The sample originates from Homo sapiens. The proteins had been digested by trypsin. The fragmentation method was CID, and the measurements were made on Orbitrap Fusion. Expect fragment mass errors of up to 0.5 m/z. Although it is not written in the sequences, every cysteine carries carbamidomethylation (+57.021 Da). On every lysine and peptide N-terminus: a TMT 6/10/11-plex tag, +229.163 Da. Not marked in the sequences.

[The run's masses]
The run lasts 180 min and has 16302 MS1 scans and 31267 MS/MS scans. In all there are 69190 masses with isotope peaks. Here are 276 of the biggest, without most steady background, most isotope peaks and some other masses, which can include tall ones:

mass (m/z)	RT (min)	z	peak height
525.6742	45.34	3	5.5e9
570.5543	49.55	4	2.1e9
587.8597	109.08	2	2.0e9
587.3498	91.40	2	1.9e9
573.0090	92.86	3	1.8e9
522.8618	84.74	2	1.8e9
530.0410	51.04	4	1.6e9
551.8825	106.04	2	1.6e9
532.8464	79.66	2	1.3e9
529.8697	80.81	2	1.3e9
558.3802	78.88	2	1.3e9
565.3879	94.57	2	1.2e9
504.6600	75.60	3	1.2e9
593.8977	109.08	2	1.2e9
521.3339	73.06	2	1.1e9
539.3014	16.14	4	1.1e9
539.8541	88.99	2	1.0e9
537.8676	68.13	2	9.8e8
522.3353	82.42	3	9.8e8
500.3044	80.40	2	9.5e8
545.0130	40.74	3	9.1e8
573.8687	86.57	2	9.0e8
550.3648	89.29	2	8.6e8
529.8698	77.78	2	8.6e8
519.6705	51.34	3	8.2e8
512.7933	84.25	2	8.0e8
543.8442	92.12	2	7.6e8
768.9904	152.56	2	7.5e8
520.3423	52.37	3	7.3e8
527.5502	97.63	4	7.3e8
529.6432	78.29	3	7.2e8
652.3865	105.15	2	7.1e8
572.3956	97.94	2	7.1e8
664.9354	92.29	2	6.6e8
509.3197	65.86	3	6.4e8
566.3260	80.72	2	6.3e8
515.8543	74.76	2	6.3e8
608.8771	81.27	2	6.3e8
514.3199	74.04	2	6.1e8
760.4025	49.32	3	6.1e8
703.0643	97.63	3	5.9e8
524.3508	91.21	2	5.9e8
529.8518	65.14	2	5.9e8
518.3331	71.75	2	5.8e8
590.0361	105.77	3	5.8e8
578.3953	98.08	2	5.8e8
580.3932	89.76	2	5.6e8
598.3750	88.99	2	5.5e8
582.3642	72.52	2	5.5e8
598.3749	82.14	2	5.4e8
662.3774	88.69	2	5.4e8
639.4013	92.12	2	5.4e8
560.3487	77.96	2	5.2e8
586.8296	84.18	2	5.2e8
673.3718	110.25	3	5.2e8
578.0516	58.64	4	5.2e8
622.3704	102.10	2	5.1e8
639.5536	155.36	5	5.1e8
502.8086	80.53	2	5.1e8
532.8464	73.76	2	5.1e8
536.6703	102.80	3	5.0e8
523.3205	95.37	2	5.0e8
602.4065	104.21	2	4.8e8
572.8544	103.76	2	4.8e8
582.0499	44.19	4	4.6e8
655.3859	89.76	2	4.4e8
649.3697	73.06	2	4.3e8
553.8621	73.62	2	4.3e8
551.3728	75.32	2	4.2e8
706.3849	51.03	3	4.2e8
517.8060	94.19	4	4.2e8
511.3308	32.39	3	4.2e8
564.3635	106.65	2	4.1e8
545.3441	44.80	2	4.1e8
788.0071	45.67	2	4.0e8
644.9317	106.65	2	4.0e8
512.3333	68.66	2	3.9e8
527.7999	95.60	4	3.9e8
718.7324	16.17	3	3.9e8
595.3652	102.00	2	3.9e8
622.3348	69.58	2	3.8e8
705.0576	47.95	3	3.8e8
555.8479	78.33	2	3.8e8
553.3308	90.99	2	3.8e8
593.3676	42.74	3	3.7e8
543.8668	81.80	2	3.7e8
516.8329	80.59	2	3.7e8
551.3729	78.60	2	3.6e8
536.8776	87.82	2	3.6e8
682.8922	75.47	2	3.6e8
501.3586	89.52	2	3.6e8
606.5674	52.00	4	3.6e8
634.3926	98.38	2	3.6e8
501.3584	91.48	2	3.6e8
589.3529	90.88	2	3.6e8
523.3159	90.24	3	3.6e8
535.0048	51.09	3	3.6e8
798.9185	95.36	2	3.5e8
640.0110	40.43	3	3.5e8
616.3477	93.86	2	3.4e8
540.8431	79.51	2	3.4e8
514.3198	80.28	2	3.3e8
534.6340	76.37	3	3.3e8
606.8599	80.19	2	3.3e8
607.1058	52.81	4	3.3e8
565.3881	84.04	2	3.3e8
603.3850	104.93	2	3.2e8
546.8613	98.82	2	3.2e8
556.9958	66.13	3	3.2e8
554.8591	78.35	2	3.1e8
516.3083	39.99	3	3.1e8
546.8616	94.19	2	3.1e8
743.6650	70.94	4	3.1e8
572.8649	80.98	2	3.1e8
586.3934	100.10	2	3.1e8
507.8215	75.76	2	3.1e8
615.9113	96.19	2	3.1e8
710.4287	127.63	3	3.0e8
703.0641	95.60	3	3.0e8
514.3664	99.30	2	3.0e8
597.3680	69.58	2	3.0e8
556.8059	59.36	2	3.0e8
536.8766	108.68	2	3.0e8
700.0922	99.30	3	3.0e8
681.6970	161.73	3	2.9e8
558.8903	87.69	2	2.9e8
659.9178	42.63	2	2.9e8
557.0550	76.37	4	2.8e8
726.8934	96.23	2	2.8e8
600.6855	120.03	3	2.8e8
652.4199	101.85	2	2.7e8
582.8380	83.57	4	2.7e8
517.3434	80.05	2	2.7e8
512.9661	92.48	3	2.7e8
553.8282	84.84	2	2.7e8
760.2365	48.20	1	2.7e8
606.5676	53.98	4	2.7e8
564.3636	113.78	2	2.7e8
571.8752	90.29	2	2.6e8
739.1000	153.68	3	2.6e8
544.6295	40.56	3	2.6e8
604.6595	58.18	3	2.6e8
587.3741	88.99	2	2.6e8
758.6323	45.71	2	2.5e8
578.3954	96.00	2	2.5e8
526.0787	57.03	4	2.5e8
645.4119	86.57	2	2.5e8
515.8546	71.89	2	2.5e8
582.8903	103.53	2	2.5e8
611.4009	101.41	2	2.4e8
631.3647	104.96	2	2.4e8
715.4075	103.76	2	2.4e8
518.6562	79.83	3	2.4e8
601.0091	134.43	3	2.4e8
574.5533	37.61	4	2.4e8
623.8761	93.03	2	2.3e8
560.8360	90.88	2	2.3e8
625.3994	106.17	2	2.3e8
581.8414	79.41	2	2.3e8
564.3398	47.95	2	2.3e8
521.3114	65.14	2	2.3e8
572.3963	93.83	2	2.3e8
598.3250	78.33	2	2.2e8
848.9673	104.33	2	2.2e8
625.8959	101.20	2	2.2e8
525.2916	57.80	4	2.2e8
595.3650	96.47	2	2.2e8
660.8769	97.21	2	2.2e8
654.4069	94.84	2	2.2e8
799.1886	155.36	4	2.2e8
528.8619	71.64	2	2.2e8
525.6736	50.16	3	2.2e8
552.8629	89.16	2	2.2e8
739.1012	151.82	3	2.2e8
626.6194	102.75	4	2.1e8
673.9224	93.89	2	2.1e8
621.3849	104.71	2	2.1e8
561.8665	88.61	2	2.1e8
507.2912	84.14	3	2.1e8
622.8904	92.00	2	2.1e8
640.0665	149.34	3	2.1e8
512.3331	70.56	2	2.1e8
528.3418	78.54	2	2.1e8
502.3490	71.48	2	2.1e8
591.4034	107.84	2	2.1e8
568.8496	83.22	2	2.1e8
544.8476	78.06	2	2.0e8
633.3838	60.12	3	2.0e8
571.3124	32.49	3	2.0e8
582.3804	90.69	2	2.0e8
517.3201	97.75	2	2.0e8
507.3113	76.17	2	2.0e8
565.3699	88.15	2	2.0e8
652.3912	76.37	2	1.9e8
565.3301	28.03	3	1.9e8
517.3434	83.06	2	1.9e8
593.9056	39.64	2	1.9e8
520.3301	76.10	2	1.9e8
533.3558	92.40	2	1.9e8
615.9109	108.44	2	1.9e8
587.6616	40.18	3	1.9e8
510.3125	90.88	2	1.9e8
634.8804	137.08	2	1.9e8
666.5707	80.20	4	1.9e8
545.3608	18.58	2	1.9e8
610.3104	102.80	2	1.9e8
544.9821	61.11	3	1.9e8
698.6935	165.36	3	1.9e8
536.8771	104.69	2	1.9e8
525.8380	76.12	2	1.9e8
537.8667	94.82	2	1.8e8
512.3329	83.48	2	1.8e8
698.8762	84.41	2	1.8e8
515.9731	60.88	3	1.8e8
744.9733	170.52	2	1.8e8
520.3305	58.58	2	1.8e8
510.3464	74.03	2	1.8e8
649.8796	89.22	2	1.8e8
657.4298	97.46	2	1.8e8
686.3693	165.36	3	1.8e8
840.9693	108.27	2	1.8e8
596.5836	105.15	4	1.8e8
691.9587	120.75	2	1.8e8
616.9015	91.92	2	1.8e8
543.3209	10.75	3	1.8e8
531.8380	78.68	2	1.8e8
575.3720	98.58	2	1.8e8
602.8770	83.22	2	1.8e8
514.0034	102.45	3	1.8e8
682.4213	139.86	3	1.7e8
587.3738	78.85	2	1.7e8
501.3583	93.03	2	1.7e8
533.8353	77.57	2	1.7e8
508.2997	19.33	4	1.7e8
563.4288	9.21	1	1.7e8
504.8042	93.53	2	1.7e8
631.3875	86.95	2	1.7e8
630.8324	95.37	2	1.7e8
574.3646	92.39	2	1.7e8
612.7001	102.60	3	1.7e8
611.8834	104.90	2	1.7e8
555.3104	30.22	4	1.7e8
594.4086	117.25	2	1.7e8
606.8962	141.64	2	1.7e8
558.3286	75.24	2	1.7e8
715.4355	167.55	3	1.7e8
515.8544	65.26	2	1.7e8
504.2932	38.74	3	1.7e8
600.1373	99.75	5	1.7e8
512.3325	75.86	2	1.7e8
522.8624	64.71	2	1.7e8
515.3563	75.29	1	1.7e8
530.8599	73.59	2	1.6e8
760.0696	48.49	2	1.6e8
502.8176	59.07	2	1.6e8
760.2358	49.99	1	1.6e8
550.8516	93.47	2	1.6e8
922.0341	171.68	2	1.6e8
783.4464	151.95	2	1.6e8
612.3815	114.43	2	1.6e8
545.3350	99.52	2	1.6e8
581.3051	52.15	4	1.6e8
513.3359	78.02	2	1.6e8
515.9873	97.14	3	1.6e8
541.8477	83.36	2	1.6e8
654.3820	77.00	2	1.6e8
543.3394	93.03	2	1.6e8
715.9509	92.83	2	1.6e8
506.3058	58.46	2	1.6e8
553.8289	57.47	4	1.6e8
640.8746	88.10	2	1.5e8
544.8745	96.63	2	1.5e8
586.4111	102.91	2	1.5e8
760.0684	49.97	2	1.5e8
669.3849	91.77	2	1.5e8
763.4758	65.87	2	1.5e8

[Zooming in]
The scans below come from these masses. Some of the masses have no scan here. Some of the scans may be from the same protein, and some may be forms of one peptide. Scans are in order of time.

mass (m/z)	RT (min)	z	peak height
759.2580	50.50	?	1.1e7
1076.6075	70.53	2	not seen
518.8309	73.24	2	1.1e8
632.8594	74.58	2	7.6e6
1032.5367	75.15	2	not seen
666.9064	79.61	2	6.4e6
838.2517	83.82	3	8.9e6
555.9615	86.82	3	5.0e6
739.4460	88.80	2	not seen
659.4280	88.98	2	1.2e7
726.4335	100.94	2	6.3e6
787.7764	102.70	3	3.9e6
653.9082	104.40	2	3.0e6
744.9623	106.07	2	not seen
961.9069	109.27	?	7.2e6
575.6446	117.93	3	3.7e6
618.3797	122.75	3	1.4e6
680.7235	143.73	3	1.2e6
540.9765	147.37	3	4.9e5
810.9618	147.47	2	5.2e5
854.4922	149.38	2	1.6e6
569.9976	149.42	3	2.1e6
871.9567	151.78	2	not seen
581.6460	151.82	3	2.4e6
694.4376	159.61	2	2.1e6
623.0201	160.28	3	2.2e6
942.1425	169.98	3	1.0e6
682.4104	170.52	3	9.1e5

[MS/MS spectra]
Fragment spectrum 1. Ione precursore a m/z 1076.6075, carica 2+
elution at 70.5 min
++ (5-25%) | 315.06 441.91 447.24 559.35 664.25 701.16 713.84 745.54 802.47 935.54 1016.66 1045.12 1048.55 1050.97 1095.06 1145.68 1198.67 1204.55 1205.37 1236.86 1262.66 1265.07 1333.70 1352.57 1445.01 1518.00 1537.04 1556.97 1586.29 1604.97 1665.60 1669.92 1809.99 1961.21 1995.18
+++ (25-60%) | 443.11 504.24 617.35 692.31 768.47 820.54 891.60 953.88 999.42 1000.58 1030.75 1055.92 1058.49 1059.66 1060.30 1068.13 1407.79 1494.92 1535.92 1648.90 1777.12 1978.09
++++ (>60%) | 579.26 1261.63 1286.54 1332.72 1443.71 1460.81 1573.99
Peptide: IVHIQAGQCGNQIGAK
Assignment confidence: tentative
Other possibilities: IVHLQAGQCGNQIGAK [tentative]
These differ only by I and L, which have the same mass.
Source protein: Tubulin beta-4B chain (TUBB4B, P68371) (or a close relative)
Fragment matches, taking the likeliest candidate: {"447.24": "y2+", "504.24": "y3+", "617.35": "y4+", "745.54": "y5+", "1204.55": "y9+", "1261.63": "y10+", "1332.72": "y11+", "1460.81": "y12+", "1573.99": "y13+", "1809.99": "y15+", "579.26": "b3+", "692.31": "b4+", "820.54": "b5+", "891.60": "b6+", "1236.86": "b9+", "1407.79": "b11+", "1535.92": "b12+", "768.47": "b12++", "1648.90": "b13+", "1777.12": "b15+", "1556.97": "y13-NH3+", "802.47": "b5-H2O+", "1518.00": "b12-H2O+", "1058.49": "b8-H2O+ or y8-H2O+", "1059.66": "b8-NH3+ or y8-NH3+", "1262.66": "y10+ iso1", "1333.70": "y11+ iso1", "1537.04": "b12+ iso1"}

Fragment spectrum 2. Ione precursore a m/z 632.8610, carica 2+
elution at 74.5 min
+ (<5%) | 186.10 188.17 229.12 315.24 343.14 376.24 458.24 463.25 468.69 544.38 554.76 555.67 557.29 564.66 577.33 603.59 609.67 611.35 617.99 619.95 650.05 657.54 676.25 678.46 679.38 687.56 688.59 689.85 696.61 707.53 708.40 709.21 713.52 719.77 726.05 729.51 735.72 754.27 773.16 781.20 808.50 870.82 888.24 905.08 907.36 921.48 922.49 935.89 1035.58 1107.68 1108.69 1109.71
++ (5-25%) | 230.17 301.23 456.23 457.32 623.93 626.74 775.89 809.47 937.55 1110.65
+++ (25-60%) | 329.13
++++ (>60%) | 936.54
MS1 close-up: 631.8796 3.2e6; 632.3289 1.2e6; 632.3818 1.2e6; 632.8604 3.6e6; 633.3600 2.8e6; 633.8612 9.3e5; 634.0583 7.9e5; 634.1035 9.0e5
Peptide: VPMMNSK
Assignment confidence: good
Source protein: Plasma protease C1 inhibitor (SERPING1, P05155)
Fragment matches: {"376.24": "y1+", "463.25": "y2+", "577.33": "y3+", "936.54": "y6+", "329.13": "b1+", "301.23": "a1+", "623.93": "parent-H2O++", "937.55": "y6+ iso1"}

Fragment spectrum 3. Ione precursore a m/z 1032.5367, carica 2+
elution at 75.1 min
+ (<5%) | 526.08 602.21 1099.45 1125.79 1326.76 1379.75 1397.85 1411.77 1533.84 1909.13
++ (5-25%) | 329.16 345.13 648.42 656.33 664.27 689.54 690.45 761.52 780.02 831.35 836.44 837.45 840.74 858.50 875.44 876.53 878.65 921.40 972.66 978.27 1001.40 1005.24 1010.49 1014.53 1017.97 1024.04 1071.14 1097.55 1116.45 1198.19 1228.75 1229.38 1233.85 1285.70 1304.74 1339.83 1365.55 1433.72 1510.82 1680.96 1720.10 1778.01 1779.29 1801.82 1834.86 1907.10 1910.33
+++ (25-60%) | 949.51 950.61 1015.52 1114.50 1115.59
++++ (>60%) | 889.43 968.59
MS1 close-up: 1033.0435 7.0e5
Peptide: none found

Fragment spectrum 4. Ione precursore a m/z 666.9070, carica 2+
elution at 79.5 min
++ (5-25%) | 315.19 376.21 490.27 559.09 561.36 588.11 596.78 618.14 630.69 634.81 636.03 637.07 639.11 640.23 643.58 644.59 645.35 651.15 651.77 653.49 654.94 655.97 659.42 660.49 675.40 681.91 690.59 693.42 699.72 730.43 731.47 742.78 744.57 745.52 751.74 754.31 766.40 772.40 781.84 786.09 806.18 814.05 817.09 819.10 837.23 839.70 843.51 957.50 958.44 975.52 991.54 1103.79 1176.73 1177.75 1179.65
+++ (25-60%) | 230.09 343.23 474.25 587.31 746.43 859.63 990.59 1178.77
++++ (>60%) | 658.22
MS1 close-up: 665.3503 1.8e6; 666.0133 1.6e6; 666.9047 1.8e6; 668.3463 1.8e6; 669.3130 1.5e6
Peptide: IMIANANK
Assignment confidence: firm
Source protein: Calmegin (CLGN, O14967)
Fragment matches: {"376.21": "y1+", "490.27": "y2+", "561.36": "y3+", "675.40": "y4+", "746.43": "y5+", "859.63": "y6+", "990.59": "y7+", "343.23": "b1+", "474.25": "b2+", "587.31": "b3+", "772.40": "b5+", "843.51": "b6+", "957.50": "b7+", "754.31": "b5-H2O+", "315.19": "a1+", "658.22": "parent-H2O++", "958.44": "b7+ iso1", "991.54": "y7+ iso1"}

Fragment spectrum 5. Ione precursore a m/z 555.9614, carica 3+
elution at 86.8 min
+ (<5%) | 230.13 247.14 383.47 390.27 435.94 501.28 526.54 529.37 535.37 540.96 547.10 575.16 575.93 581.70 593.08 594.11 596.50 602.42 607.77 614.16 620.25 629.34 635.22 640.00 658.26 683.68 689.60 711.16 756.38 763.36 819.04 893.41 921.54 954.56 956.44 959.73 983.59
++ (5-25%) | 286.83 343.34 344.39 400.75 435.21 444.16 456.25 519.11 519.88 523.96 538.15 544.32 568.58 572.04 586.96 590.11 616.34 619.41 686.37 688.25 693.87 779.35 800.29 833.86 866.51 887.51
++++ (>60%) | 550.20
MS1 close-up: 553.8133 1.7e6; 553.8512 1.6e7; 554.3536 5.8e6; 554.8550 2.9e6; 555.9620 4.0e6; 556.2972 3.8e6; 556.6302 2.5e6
Peptide: LLYCSNGGHFLR
Assignment confidence: firm
Source protein: Fibroblast growth factor 1 (FGF1, P05230)
Fragment matches: {"629.34": "y5+", "686.37": "y6+", "800.29": "y7+", "400.75": "y7++", "887.51": "y8+", "523.96": "y9++", "343.34": "b1+", "456.25": "b2+", "619.41": "b3+", "779.35": "b4+", "866.51": "b5+", "550.20": "parent-H2O+++", "620.25": "b3+ iso1"}

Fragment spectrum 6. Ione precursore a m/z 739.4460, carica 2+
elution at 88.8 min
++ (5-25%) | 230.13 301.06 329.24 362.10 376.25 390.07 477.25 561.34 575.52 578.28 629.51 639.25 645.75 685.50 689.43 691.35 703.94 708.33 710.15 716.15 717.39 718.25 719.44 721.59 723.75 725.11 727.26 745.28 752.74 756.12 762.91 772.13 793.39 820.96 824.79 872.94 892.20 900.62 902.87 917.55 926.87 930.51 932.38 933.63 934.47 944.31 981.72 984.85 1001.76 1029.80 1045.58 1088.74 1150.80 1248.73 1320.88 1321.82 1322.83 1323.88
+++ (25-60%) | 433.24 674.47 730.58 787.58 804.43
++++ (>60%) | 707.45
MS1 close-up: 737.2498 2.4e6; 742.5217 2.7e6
Peptide: CSTILLQGK
Assignment confidence: firm
Source protein: Sodium/potassium-transporting ATPase subunit alpha-3 (ATP1A3, P13637)
Fragment matches: {"376.25": "y1+", "433.24": "y2+", "561.34": "y3+", "674.47": "y4+", "787.58": "y5+", "900.62": "y6+", "1001.76": "y7+", "1088.74": "y8+", "390.07": "b1+", "477.25": "b2+", "578.28": "b3+", "691.35": "b4+", "804.43": "b5+", "917.55": "b6+", "1045.58": "b7+", "362.10": "a1+", "730.58": "parent-H2O++"}

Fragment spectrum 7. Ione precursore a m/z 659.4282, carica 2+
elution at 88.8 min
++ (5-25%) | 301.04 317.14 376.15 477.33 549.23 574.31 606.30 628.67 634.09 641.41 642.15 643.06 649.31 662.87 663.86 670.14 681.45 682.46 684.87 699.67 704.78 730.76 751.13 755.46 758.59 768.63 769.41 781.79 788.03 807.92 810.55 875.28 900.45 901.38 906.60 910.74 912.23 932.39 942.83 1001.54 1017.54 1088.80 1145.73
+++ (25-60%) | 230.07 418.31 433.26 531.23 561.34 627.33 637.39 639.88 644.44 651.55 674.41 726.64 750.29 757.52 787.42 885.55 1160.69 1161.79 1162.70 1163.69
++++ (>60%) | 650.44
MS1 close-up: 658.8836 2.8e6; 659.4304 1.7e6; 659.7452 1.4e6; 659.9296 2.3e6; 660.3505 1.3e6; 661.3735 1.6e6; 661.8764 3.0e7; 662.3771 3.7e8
Against scan 6, the neutral mass is about 160.04 Da lighter. Recurring here: that scan's y1+, y2+, y3+, y4+, y5+, y6+ and y7+. Shifted by that mass: scan 6's b2+ to 317.14 (b1+ here), b3+ to 418.31 (b2+ here), b4+ to 531.23 (b3+ here), b5+ to 644.44 (b4+ here), b6+ to 757.52 (b5+ here).
Peptide: STILLQGK
Assignment confidence: firm
Source protein: Sodium/potassium-transporting ATPase subunit alpha-3 (ATP1A3, P13637)
Fragment matches: {"376.15": "y1+", "433.26": "y2+", "561.34": "y3+", "674.41": "y4+", "787.42": "y5+", "900.45": "y6+", "1001.54": "y7+", "317.14": "b1+", "418.31": "b2+", "531.23": "b3+", "644.44": "b4+", "757.52": "b5+", "885.55": "b6+", "650.44": "parent-H2O++", "758.59": "b5+ iso1", "901.38": "y6+ iso1"}

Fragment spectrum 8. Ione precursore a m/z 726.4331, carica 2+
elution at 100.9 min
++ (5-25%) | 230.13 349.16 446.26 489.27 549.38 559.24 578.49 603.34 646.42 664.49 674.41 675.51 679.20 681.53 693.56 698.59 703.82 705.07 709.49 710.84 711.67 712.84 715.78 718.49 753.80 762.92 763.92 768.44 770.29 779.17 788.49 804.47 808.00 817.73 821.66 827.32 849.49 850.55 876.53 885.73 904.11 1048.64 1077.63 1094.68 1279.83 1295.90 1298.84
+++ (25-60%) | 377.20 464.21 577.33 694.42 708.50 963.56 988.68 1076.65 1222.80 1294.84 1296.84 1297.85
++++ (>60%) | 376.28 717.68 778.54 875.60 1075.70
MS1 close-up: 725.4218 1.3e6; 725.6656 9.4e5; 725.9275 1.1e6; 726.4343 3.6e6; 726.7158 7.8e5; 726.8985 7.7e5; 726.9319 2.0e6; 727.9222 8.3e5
Peptide: FSISNANIK
Assignment confidence: firm
Source protein: Bactericidal permeability-increasing protein (BPI, P17213)
Fragment matches: {"376.28": "y1+", "489.27": "y2+", "603.34": "y3+", "674.41": "y4+", "788.49": "y5+", "875.60": "y6+", "988.68": "y7+", "1075.70": "y8+", "464.21": "b2+", "577.33": "b3+", "664.49": "b4+", "778.54": "b5+", "849.49": "b6+", "963.56": "b7+", "446.26": "b2-H2O+", "646.42": "b4-H2O+", "349.16": "a1+", "549.38": "a3+", "1048.64": "a8+", "717.68": "parent-H2O++", "578.49": "b3+ iso1", "675.51": "y4+ iso1", "850.55": "b6+ iso1", "876.53": "y6+ iso1"}

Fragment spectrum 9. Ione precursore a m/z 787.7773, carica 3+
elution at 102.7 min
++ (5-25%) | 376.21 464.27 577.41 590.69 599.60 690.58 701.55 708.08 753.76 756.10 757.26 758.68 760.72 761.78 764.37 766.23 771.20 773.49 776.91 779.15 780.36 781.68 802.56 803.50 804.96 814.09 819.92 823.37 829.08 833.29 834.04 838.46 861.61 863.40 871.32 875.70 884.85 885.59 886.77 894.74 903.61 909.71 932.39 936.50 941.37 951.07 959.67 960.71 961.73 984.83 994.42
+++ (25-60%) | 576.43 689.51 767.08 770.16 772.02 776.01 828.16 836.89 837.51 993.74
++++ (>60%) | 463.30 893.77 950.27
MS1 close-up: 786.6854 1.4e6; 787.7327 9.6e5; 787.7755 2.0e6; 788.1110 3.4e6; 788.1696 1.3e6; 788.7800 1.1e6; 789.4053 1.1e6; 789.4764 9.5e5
Peptide: LTHSLGGGTGSGM[+15.9949]GTLLISK
Assignment confidence: tentative
Other possibilities: LTHSLGGGTGSGM[+15.9949]GTLLLSK [tentative]
These differ only by I and L, which have the same mass.
Source protein: Tubulin beta-4B chain (TUBB4B, P68371) (or a close relative)
Fragment matches, taking the likeliest candidate: {"376.21": "y1+", "463.30": "y2+", "576.43": "y3+", "689.51": "y4+", "802.56": "y5+", "903.61": "y6+", "960.71": "y7+", "959.67": "y18++", "599.60": "b11++", "701.55": "b13++", "836.89": "b16++", "893.77": "b17++", "950.27": "b18++", "993.74": "b19++", "885.59": "y6-H2O+", "828.16": "b16-H2O++", "464.27": "y2+ iso1", "577.41": "y3+ iso1", "690.58": "y4+ iso1", "803.50": "y5+ iso1", "961.73": "y7+ iso1"}

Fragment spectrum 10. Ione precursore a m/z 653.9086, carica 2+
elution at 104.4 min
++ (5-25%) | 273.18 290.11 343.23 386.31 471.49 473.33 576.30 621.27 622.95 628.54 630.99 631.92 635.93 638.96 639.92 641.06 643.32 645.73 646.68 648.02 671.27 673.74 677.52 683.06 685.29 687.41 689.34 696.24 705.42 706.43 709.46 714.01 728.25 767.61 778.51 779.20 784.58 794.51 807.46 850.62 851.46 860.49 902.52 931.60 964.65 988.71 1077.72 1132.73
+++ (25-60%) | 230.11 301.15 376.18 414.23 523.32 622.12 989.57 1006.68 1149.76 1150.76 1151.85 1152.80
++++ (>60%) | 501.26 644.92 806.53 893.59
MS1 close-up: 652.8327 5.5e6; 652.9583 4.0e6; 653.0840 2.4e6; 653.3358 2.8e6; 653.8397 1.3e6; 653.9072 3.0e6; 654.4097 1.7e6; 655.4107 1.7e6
Peptide: ALSPSVFK
Assignment confidence: firm
Source protein: Plasma protease C1 inhibitor (SERPING1, P05155)
Fragment matches: {"376.18": "y1+", "523.32": "y2+", "622.12": "y3+", "709.46": "y4+", "806.53": "y5+", "893.59": "y6+", "1006.68": "y7+", "301.15": "b1+", "414.23": "b2+", "501.26": "b3+", "685.29": "b5+", "784.58": "b6+", "931.60": "b7+", "273.18": "a1+", "386.31": "a2+", "473.33": "a3+", "644.92": "parent-H2O++", "622.95": "y3+ iso1", "807.46": "y5+ iso1"}

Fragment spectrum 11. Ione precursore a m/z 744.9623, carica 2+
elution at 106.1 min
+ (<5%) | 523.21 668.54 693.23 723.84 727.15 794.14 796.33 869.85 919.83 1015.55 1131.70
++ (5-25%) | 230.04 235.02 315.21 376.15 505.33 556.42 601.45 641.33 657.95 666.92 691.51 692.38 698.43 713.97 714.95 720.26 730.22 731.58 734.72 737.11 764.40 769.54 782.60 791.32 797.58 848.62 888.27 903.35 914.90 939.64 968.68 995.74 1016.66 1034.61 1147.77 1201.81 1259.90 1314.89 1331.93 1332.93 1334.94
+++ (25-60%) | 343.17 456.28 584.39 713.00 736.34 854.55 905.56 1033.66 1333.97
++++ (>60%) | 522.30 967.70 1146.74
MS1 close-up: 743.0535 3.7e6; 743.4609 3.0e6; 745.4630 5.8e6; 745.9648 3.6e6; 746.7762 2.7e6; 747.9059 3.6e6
Peptide: ILQGGVGIPHIR
Assignment confidence: firm
Source protein: Casein kinase I isoform alpha (CSNK1A1, P48729)
Fragment matches: {"522.30": "y4+", "692.38": "y6+", "791.32": "y7+", "848.62": "y8+", "905.56": "y9+", "1033.66": "y10+", "1146.74": "y11+", "343.17": "b1+", "456.28": "b2+", "584.39": "b3+", "641.33": "b4+", "698.43": "b5+", "797.58": "b6+", "854.55": "b7+", "967.70": "b8+", "1201.81": "b10+", "601.45": "b10++", "1314.89": "b11+", "657.95": "b11++", "505.33": "y4-NH3+", "1015.55": "y10-H2O+", "1016.66": "y10-NH3+", "315.21": "a1+", "556.42": "a3+", "769.54": "a6+", "939.64": "a8+", "736.34": "parent-H2O++", "523.21": "y4+ iso1", "693.23": "y6+ iso1", "968.68": "b8+ iso1", "1034.61": "y10+ iso1", "1147.77": "y11+ iso1"}

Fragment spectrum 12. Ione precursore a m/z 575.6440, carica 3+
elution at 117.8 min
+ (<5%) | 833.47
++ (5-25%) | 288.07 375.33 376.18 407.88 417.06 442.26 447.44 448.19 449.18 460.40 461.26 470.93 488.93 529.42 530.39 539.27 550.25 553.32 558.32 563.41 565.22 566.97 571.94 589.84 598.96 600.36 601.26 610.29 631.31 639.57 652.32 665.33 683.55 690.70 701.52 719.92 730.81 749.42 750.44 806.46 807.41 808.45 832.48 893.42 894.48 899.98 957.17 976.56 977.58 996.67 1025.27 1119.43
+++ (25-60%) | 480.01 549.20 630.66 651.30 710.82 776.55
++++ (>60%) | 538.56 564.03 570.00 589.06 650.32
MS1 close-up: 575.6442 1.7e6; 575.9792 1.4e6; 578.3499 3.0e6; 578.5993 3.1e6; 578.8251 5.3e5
Peptide: LVSATMSGVTTCLR
Assignment confidence: firm
Source protein: Tubulin beta-4B chain (TUBB4B, P68371) (or a close relative)
Fragment matches: {"288.07": "y2+", "448.19": "y3+", "549.20": "y4+", "650.32": "y5+", "749.42": "y6+", "375.33": "y6++", "806.46": "y7+", "893.42": "y8+", "447.44": "y8++", "563.41": "y10++", "598.96": "y11++", "442.26": "b2+", "529.42": "b3+", "600.36": "b4+", "701.52": "b5+", "832.48": "b6+", "460.40": "b7++", "976.56": "b8+", "488.93": "b8++", "538.56": "b9++", "589.06": "b10++", "639.57": "b11++", "480.01": "b8-H2O++", "630.66": "b11-H2O++", "570.00": "parent-H2O+++", "449.18": "y3+ iso1", "651.30": "y5+ iso1", "750.44": "y6+ iso1", "833.47": "b6+ iso1"}

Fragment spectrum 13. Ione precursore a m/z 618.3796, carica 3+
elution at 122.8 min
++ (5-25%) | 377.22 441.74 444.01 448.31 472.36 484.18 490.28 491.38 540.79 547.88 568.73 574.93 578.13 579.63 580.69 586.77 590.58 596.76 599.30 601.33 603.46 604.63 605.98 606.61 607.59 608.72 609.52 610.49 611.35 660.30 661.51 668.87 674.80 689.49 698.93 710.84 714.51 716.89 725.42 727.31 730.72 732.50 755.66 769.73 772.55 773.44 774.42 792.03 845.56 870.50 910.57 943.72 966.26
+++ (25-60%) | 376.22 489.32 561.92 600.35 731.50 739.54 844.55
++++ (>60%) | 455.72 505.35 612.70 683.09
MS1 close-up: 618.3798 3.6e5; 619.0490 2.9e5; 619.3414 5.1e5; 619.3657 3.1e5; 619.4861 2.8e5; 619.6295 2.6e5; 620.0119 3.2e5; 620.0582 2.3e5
Peptide: LETSLHVLNQIK
Assignment confidence: firm
Source protein: Nesprin-2 (SYNE2, Q8WXH0)
Fragment matches: {"376.22": "y1+", "489.32": "y2+", "731.50": "y4+", "844.55": "y5+", "943.72": "y6+", "540.79": "y7++", "660.30": "b4+", "773.44": "b5+", "910.57": "b6+", "455.72": "b6++", "505.35": "b7++", "561.92": "b8++", "683.09": "b10++", "739.54": "b11++", "599.30": "y3-H2O+", "600.35": "y3-NH3+", "612.70": "parent-H2O+++", "377.22": "y1+ iso1", "490.28": "y2+ iso1", "601.33": "y3-NH3+ iso1", "732.50": "y4+ iso1", "774.42": "b5+ iso1", "845.56": "y5+ iso1"}

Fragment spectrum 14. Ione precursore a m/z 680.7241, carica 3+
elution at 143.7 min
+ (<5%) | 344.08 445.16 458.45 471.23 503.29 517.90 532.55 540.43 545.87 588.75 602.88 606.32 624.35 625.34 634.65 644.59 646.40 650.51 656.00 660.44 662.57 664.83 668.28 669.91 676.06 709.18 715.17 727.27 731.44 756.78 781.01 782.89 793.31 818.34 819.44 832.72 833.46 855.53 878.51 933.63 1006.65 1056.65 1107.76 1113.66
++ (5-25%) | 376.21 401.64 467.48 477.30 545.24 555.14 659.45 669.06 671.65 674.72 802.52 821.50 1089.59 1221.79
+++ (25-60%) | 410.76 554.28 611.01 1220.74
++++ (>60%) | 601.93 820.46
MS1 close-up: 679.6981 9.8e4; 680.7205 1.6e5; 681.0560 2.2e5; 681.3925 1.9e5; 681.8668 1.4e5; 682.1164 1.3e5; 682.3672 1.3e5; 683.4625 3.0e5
Peptide: LQPYFQTLPVM[+15.9949]TK
Assignment confidence: firm
Source protein: Bactericidal permeability-increasing protein (BPI, P17213)
Fragment matches: {"376.21": "y1+", "477.30": "y2+", "624.35": "y3+", "820.46": "y5+", "410.76": "y5++", "933.63": "y6+", "517.90": "y7++", "471.23": "b2+", "731.44": "b4+", "878.51": "b5+", "1006.65": "b6+", "554.28": "b7++", "1220.74": "b8+", "611.01": "b8++", "659.45": "b9++", "606.32": "y3-H2O+", "1089.59": "b7-H2O+", "545.24": "b7-H2O++", "601.93": "b8-H2O++", "540.43": "a3+", "674.72": "parent-H2O+++", "821.50": "y5+ iso1", "1221.79": "b8+ iso1"}

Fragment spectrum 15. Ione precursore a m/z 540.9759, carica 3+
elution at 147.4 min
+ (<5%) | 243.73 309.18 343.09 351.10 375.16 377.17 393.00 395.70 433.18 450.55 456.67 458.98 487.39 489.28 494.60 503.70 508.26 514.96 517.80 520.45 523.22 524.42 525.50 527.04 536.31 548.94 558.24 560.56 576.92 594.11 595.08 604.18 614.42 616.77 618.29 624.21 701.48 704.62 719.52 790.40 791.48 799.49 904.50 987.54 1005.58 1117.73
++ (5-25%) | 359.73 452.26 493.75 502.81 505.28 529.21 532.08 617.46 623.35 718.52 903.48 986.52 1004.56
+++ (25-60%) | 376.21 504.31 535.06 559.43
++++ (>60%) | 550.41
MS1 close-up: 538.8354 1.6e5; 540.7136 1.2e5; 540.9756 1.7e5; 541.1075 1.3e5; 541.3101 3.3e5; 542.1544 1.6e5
Peptide: DAMGWLTLQK
Assignment confidence: firm
Source protein: Nesprin-2 (SYNE2, Q8WXH0)
Fragment matches: {"376.21": "y1+", "504.31": "y2+", "617.46": "y3+", "718.52": "y4+", "359.73": "y4++", "790.40": "b5+", "395.70": "b5++", "903.48": "b6+", "452.26": "b6++", "1004.56": "b7+", "502.81": "b7++", "559.43": "b8++", "623.35": "b9++", "487.39": "y2-NH3+", "986.52": "b7-H2O+", "493.75": "b7-H2O++", "550.41": "b8-H2O++", "614.42": "b9-H2O++", "529.21": "b3-H2O+ or y7-H2O++", "535.06": "parent-H2O+++", "377.17": "y1+ iso1", "505.28": "y2+ iso1", "618.29": "y3+ iso1", "719.52": "y4+ iso1", "791.48": "b5+ iso1", "904.50": "b6+ iso1", "987.54": "b7-H2O+ iso1", "1005.58": "b7+ iso1"}

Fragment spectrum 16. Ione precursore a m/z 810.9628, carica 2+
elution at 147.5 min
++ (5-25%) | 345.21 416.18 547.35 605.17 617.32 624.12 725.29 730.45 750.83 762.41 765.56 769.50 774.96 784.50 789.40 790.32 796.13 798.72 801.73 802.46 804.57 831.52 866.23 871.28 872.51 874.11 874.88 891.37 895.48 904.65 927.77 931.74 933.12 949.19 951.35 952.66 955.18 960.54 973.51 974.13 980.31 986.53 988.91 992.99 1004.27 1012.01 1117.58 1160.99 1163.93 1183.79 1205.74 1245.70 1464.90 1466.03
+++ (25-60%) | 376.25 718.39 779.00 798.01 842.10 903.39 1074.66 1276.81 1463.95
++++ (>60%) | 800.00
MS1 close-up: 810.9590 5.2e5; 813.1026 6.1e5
The same neutral mass as scan 15, in a different charge state and at about the same time. Recurring here: that scan's b5+, b6+, y1+, y3+ and y4+.
Peptide: DAMGWLTLQK
Assignment confidence: firm
Source protein: Nesprin-2 (SYNE2, Q8WXH0)
Fragment matches: {"376.25": "y1+", "617.32": "y3+", "718.39": "y4+", "831.52": "y5+", "1074.66": "y7+", "1205.74": "y8+", "1276.81": "y9+", "345.21": "b1+", "416.18": "b2+", "547.35": "b3+", "790.32": "b5+", "903.39": "b6+", "1117.58": "b8+", "1245.70": "b9+", "986.53": "b7-H2O+"}

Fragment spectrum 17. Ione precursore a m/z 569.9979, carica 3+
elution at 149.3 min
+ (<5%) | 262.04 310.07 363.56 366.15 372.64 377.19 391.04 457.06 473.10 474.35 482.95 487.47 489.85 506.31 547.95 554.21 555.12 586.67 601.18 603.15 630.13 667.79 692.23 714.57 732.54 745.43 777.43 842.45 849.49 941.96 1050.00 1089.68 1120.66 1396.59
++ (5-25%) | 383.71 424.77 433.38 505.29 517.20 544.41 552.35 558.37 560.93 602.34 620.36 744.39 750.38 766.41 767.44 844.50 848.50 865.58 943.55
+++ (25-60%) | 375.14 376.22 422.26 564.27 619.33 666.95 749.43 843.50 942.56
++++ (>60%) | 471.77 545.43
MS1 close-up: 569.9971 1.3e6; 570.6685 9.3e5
Peptide: LNTWVVFNEK
Assignment confidence: firm
Source protein: Nesprin-2 (SYNE2, Q8WXH0)
Fragment matches: {"376.22": "y1+", "505.29": "y2+", "619.33": "y3+", "766.41": "y4+", "383.71": "y4++", "865.58": "y5+", "433.38": "y5++", "482.95": "y6++", "558.37": "b3+", "744.39": "b4+", "843.50": "b5+", "422.26": "b5++", "942.56": "b6+", "471.77": "b6++", "1089.68": "b7+", "545.43": "b7++", "666.95": "b9++", "749.43": "y4-NH3+", "848.50": "y5-NH3+", "602.34": "b8++ or y3-NH3+", "564.27": "parent-H2O+++", "377.19": "y1+ iso1", "506.31": "y2+ iso1", "620.36": "y3+ iso1", "745.43": "b4+ iso1", "750.38": "y4-NH3+ iso1", "767.44": "y4+ iso1", "844.50": "b5+ iso1", "849.49": "y5-NH3+ iso1", "943.55": "b6+ iso1"}

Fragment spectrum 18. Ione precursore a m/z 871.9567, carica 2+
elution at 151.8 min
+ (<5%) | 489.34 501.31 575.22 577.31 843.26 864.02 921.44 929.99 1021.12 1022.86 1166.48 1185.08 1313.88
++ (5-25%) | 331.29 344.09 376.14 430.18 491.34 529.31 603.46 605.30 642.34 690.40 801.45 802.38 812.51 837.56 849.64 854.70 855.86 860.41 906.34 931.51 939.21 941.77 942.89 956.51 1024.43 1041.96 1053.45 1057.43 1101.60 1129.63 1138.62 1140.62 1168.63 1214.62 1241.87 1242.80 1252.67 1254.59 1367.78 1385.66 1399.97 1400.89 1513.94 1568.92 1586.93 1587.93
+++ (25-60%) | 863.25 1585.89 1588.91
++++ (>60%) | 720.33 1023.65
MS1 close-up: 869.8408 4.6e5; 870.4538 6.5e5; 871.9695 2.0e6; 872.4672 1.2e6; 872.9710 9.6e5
Peptide: NFNDWFSNIK
Assignment confidence: good
Source protein: Nesprin-2 (SYNE2, Q8WXH0)
Fragment matches: {"376.14": "y1+", "489.34": "y2+", "603.46": "y3+", "690.40": "y4+", "837.56": "y5+", "1023.65": "y6+", "1138.62": "y7+", "1252.67": "y8+", "1399.97": "y9+", "344.09": "b1+", "491.34": "b2+", "605.30": "b3+", "720.33": "b4+", "906.34": "b5+", "1053.45": "b6+", "1140.62": "b7+", "1254.59": "b8+", "1367.78": "b9+", "577.31": "a3+", "863.25": "parent-H2O++", "1400.89": "y9+ iso1"}

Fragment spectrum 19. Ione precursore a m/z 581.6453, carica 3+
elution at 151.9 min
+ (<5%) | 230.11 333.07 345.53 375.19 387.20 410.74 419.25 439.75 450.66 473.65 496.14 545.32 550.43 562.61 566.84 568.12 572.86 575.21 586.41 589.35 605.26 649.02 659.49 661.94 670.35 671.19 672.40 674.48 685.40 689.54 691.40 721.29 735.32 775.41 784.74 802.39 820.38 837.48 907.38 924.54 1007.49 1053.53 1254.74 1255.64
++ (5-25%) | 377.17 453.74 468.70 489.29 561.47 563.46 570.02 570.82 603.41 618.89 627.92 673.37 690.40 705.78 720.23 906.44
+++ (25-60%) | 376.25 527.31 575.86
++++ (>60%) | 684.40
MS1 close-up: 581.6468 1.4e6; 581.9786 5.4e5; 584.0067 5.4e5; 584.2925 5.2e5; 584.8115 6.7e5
The same neutral mass as scan 18, in a different charge state and at about the same time. The peaks in common include scan 18's b4+, b5+, b6+, y1+, y2+, y3+, y4+ and y5+.
Peptide: NFNDWFSNIK
Assignment confidence: firm
Source protein: Nesprin-2 (SYNE2, Q8WXH0)
Fragment matches: {"376.25": "y1+", "489.29": "y2+", "603.41": "y3+", "690.40": "y4+", "837.48": "y5+", "419.25": "y5++", "570.02": "y7++", "605.26": "b3+", "720.23": "b4+", "906.44": "b5+", "453.74": "b5++", "1053.53": "b6+", "527.31": "b6++", "627.92": "b8++", "684.40": "b9++", "586.41": "y3-NH3+", "673.37": "y4-NH3+", "618.89": "b8-H2O++", "575.86": "parent-H2O+++", "377.17": "y1+ iso1", "674.48": "y4-NH3+ iso1", "721.29": "b4+ iso1", "907.38": "b5+ iso1"}

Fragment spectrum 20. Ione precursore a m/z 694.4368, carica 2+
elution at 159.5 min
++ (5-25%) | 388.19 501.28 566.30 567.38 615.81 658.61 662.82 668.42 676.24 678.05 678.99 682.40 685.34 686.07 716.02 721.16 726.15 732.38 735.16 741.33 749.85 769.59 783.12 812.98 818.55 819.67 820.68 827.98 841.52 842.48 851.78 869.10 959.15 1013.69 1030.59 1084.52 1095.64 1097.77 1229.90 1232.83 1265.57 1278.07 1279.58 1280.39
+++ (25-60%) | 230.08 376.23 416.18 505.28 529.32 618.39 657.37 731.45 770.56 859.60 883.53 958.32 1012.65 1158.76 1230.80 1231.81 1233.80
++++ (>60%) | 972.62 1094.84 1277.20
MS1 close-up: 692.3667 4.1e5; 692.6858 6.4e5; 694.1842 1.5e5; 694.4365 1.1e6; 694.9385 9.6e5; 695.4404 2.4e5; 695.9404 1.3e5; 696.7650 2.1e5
Peptide: WIQLLEK
Assignment confidence: firm
Source protein: Nesprin-2 (SYNE2, Q8WXH0)
Fragment matches: {"376.23": "y1+", "505.28": "y2+", "618.39": "y3+", "731.45": "y4+", "859.60": "y5+", "972.62": "y6+", "416.18": "b1+", "529.32": "b2+", "657.37": "b3+", "770.56": "b4+", "883.53": "b5+", "1012.65": "b6+", "841.52": "y5-H2O+", "842.48": "y5-NH3+", "388.19": "a1+", "501.28": "a2+", "685.34": "parent-H2O++", "732.38": "y4+ iso1", "1013.69": "b6+ iso1"}

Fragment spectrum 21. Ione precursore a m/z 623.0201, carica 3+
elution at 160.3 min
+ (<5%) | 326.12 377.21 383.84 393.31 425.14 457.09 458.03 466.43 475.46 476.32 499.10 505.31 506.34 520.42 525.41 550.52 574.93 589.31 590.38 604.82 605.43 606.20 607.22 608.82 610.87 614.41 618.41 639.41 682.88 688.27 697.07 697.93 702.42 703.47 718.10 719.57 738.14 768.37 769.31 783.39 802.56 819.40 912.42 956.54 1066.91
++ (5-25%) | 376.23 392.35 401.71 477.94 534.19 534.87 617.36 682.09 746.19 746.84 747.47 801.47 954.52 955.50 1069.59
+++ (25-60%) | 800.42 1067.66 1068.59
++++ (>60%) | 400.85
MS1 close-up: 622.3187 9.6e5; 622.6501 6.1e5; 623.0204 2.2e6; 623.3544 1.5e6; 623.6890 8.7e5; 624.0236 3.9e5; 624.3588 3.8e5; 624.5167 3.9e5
Peptide: YFVEWIPNNVK
Assignment confidence: firm
Source protein: Tubulin beta-4B chain (TUBB4B, P68371) (or a close relative)
Fragment matches: {"376.23": "y1+", "475.46": "y2+", "589.31": "y3+", "800.42": "y5+", "400.85": "y5++", "954.52": "b5+", "477.94": "b5++", "1067.66": "b6+", "534.19": "b6++", "697.07": "b9++", "746.84": "b10++", "525.41": "b6-H2O++", "617.36": "parent-H2O+++", "377.21": "y1+ iso1", "476.32": "y2+ iso1"}

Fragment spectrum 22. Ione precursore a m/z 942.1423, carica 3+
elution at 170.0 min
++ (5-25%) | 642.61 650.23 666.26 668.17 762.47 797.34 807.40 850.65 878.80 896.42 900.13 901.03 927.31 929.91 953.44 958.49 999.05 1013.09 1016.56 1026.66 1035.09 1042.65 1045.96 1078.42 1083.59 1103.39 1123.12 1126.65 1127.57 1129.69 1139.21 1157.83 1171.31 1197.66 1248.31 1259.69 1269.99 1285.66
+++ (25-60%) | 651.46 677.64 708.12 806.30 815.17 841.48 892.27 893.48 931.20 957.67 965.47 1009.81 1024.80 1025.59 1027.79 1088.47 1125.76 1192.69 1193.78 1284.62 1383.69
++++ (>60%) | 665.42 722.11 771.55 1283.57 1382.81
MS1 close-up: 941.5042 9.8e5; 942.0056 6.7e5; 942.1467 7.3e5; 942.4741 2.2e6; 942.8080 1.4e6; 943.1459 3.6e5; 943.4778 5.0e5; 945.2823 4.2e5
Relative to scan 12, the neutral mass is about 1099.49 Da heavier. The peaks in common include that scan's y5+ and y7+. Shifted by that mass, divided by the ion's charge: that scan's b9++ to 1088.47 (b19++ here).
Peptide: TTPTYGDLNHLVSATMSGVTTCLR
Assignment confidence: firm
Source protein: Tubulin beta-4B chain (TUBB4B, P68371) (or a close relative)
Fragment matches: {"650.23": "y5+", "806.30": "y7+", "1024.80": "y9+", "1125.76": "y10+", "1283.57": "y12+", "642.61": "y12++", "1382.81": "y13+", "1016.56": "y19++", "965.47": "b7+", "1078.42": "b8+", "1192.69": "b9+", "665.42": "b10++", "722.11": "b11++", "771.55": "b12++", "815.17": "b13++", "901.03": "b15++", "1088.47": "b19++", "850.65": "b14++ or b6+", "807.40": "y7+ iso1", "1126.65": "y10+ iso1", "1193.78": "b9+ iso1", "1284.62": "y12+ iso1", "1383.69": "y13+ iso1"}

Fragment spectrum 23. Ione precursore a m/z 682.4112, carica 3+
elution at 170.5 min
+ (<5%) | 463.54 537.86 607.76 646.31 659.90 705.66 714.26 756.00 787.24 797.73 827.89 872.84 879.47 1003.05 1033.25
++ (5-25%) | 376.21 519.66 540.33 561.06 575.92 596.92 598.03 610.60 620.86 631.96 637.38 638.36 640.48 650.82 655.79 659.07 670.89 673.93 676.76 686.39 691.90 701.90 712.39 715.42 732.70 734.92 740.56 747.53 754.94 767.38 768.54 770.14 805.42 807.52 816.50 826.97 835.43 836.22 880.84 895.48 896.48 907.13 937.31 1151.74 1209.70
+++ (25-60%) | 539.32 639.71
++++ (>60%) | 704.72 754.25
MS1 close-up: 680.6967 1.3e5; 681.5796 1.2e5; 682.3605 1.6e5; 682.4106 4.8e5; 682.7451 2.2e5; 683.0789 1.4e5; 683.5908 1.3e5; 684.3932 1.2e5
Peptide: LHLPYALLQEVYK
Assignment confidence: firm
Source protein: Nesprin-2 (SYNE2, Q8WXH0)
Fragment matches: {"376.21": "y1+", "539.32": "y2+", "638.36": "y3+", "767.38": "y4+", "895.48": "y5+", "596.92": "y8++", "519.66": "b7++", "575.92": "b8++", "639.71": "b9++", "704.72": "b10++", "754.25": "b11++", "826.97": "b12-NH3++ or b12-H2O++", "835.43": "b12++ or b5-H2O+", "676.76": "parent-H2O+++", "540.33": "y2+ iso1"}

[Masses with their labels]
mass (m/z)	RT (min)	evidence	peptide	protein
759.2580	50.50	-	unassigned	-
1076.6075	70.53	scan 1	IVHIQAGQCGNQIGAK (I or L uncertain)	TUBB4B (or a close relative)
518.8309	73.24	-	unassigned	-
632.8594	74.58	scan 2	VPMMNSK	SERPING1
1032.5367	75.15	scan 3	unassigned	-
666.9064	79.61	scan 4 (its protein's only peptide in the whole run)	IMIANANK	CLGN (rests on one peptide)
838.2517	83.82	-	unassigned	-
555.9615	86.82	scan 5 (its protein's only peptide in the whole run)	LLYCSNGGHFLR	FGF1 (rests on one peptide)
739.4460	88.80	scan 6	CSTILLQGK	ATP1A3
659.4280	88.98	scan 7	STILLQGK	ATP1A3
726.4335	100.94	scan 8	FSISNANIK	BPI
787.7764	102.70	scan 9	LTHSLGGGTGSGM[+15.9949]GTLLISK (I or L uncertain)	TUBB4B (or a close relative)
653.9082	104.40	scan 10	ALSPSVFK	SERPING1
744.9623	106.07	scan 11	ILQGGVGIPHIR	CSNK1A1
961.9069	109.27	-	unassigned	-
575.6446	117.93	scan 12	LVSATMSGVTTCLR	TUBB4B (or a close relative)
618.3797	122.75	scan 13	LETSLHVLNQIK	SYNE2
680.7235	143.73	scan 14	LQPYFQTLPVM[+15.9949]TK	BPI
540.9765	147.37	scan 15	DAMGWLTLQK	SYNE2
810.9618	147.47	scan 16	DAMGWLTLQK	SYNE2
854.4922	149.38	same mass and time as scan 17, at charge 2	LNTWVVFNEK	SYNE2
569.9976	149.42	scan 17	LNTWVVFNEK	SYNE2
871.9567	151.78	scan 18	NFNDWFSNIK	SYNE2
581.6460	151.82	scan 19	NFNDWFSNIK	SYNE2
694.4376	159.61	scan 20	WIQLLEK	SYNE2
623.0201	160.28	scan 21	YFVEWIPNNVK	TUBB4B (or a close relative)
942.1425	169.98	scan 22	TTPTYGDLNHLVSATMSGVTTCLR	TUBB4B (or a close relative)
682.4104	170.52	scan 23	LHLPYALLQEVYK	SYNE2

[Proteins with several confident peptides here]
- Scans 1, 9, 12, 21 and 22: 5 peptides of Tubulin beta-4B chain (TUBB4B, P68371). These scans cover residues 4-19, 135-154, 218-241 and 340-350 of its 445 residues. Each could also come from a close relative.
- Scans 2 and 10: 2 peptides of Plasma protease C1 inhibitor (SERPING1, P05155). These scans cover residues 322-328 and 373-380 of its 500 residues.
- Scans 6 and 7: 2 peptides of Sodium/potassium-transporting ATPase subunit alpha-3 (ATP1A3, P13637). These scans cover residues 508-516 of its 1013 residues.
- Scans 8 and 14: 2 peptides of Bactericidal permeability-increasing protein (BPI, P17213). These scans cover residues 109-117 and 217-229 of its 487 residues.
- Scans 13, 15, 16, 17, 18, 19, 20 and 23: 6 peptides of Nesprin-2 (SYNE2, Q8WXH0). These scans cover residues 301-310, 1846-1855, 3158-3169, 4699-4711, 5605-5611 and 5916-5925 of its 6885 residues.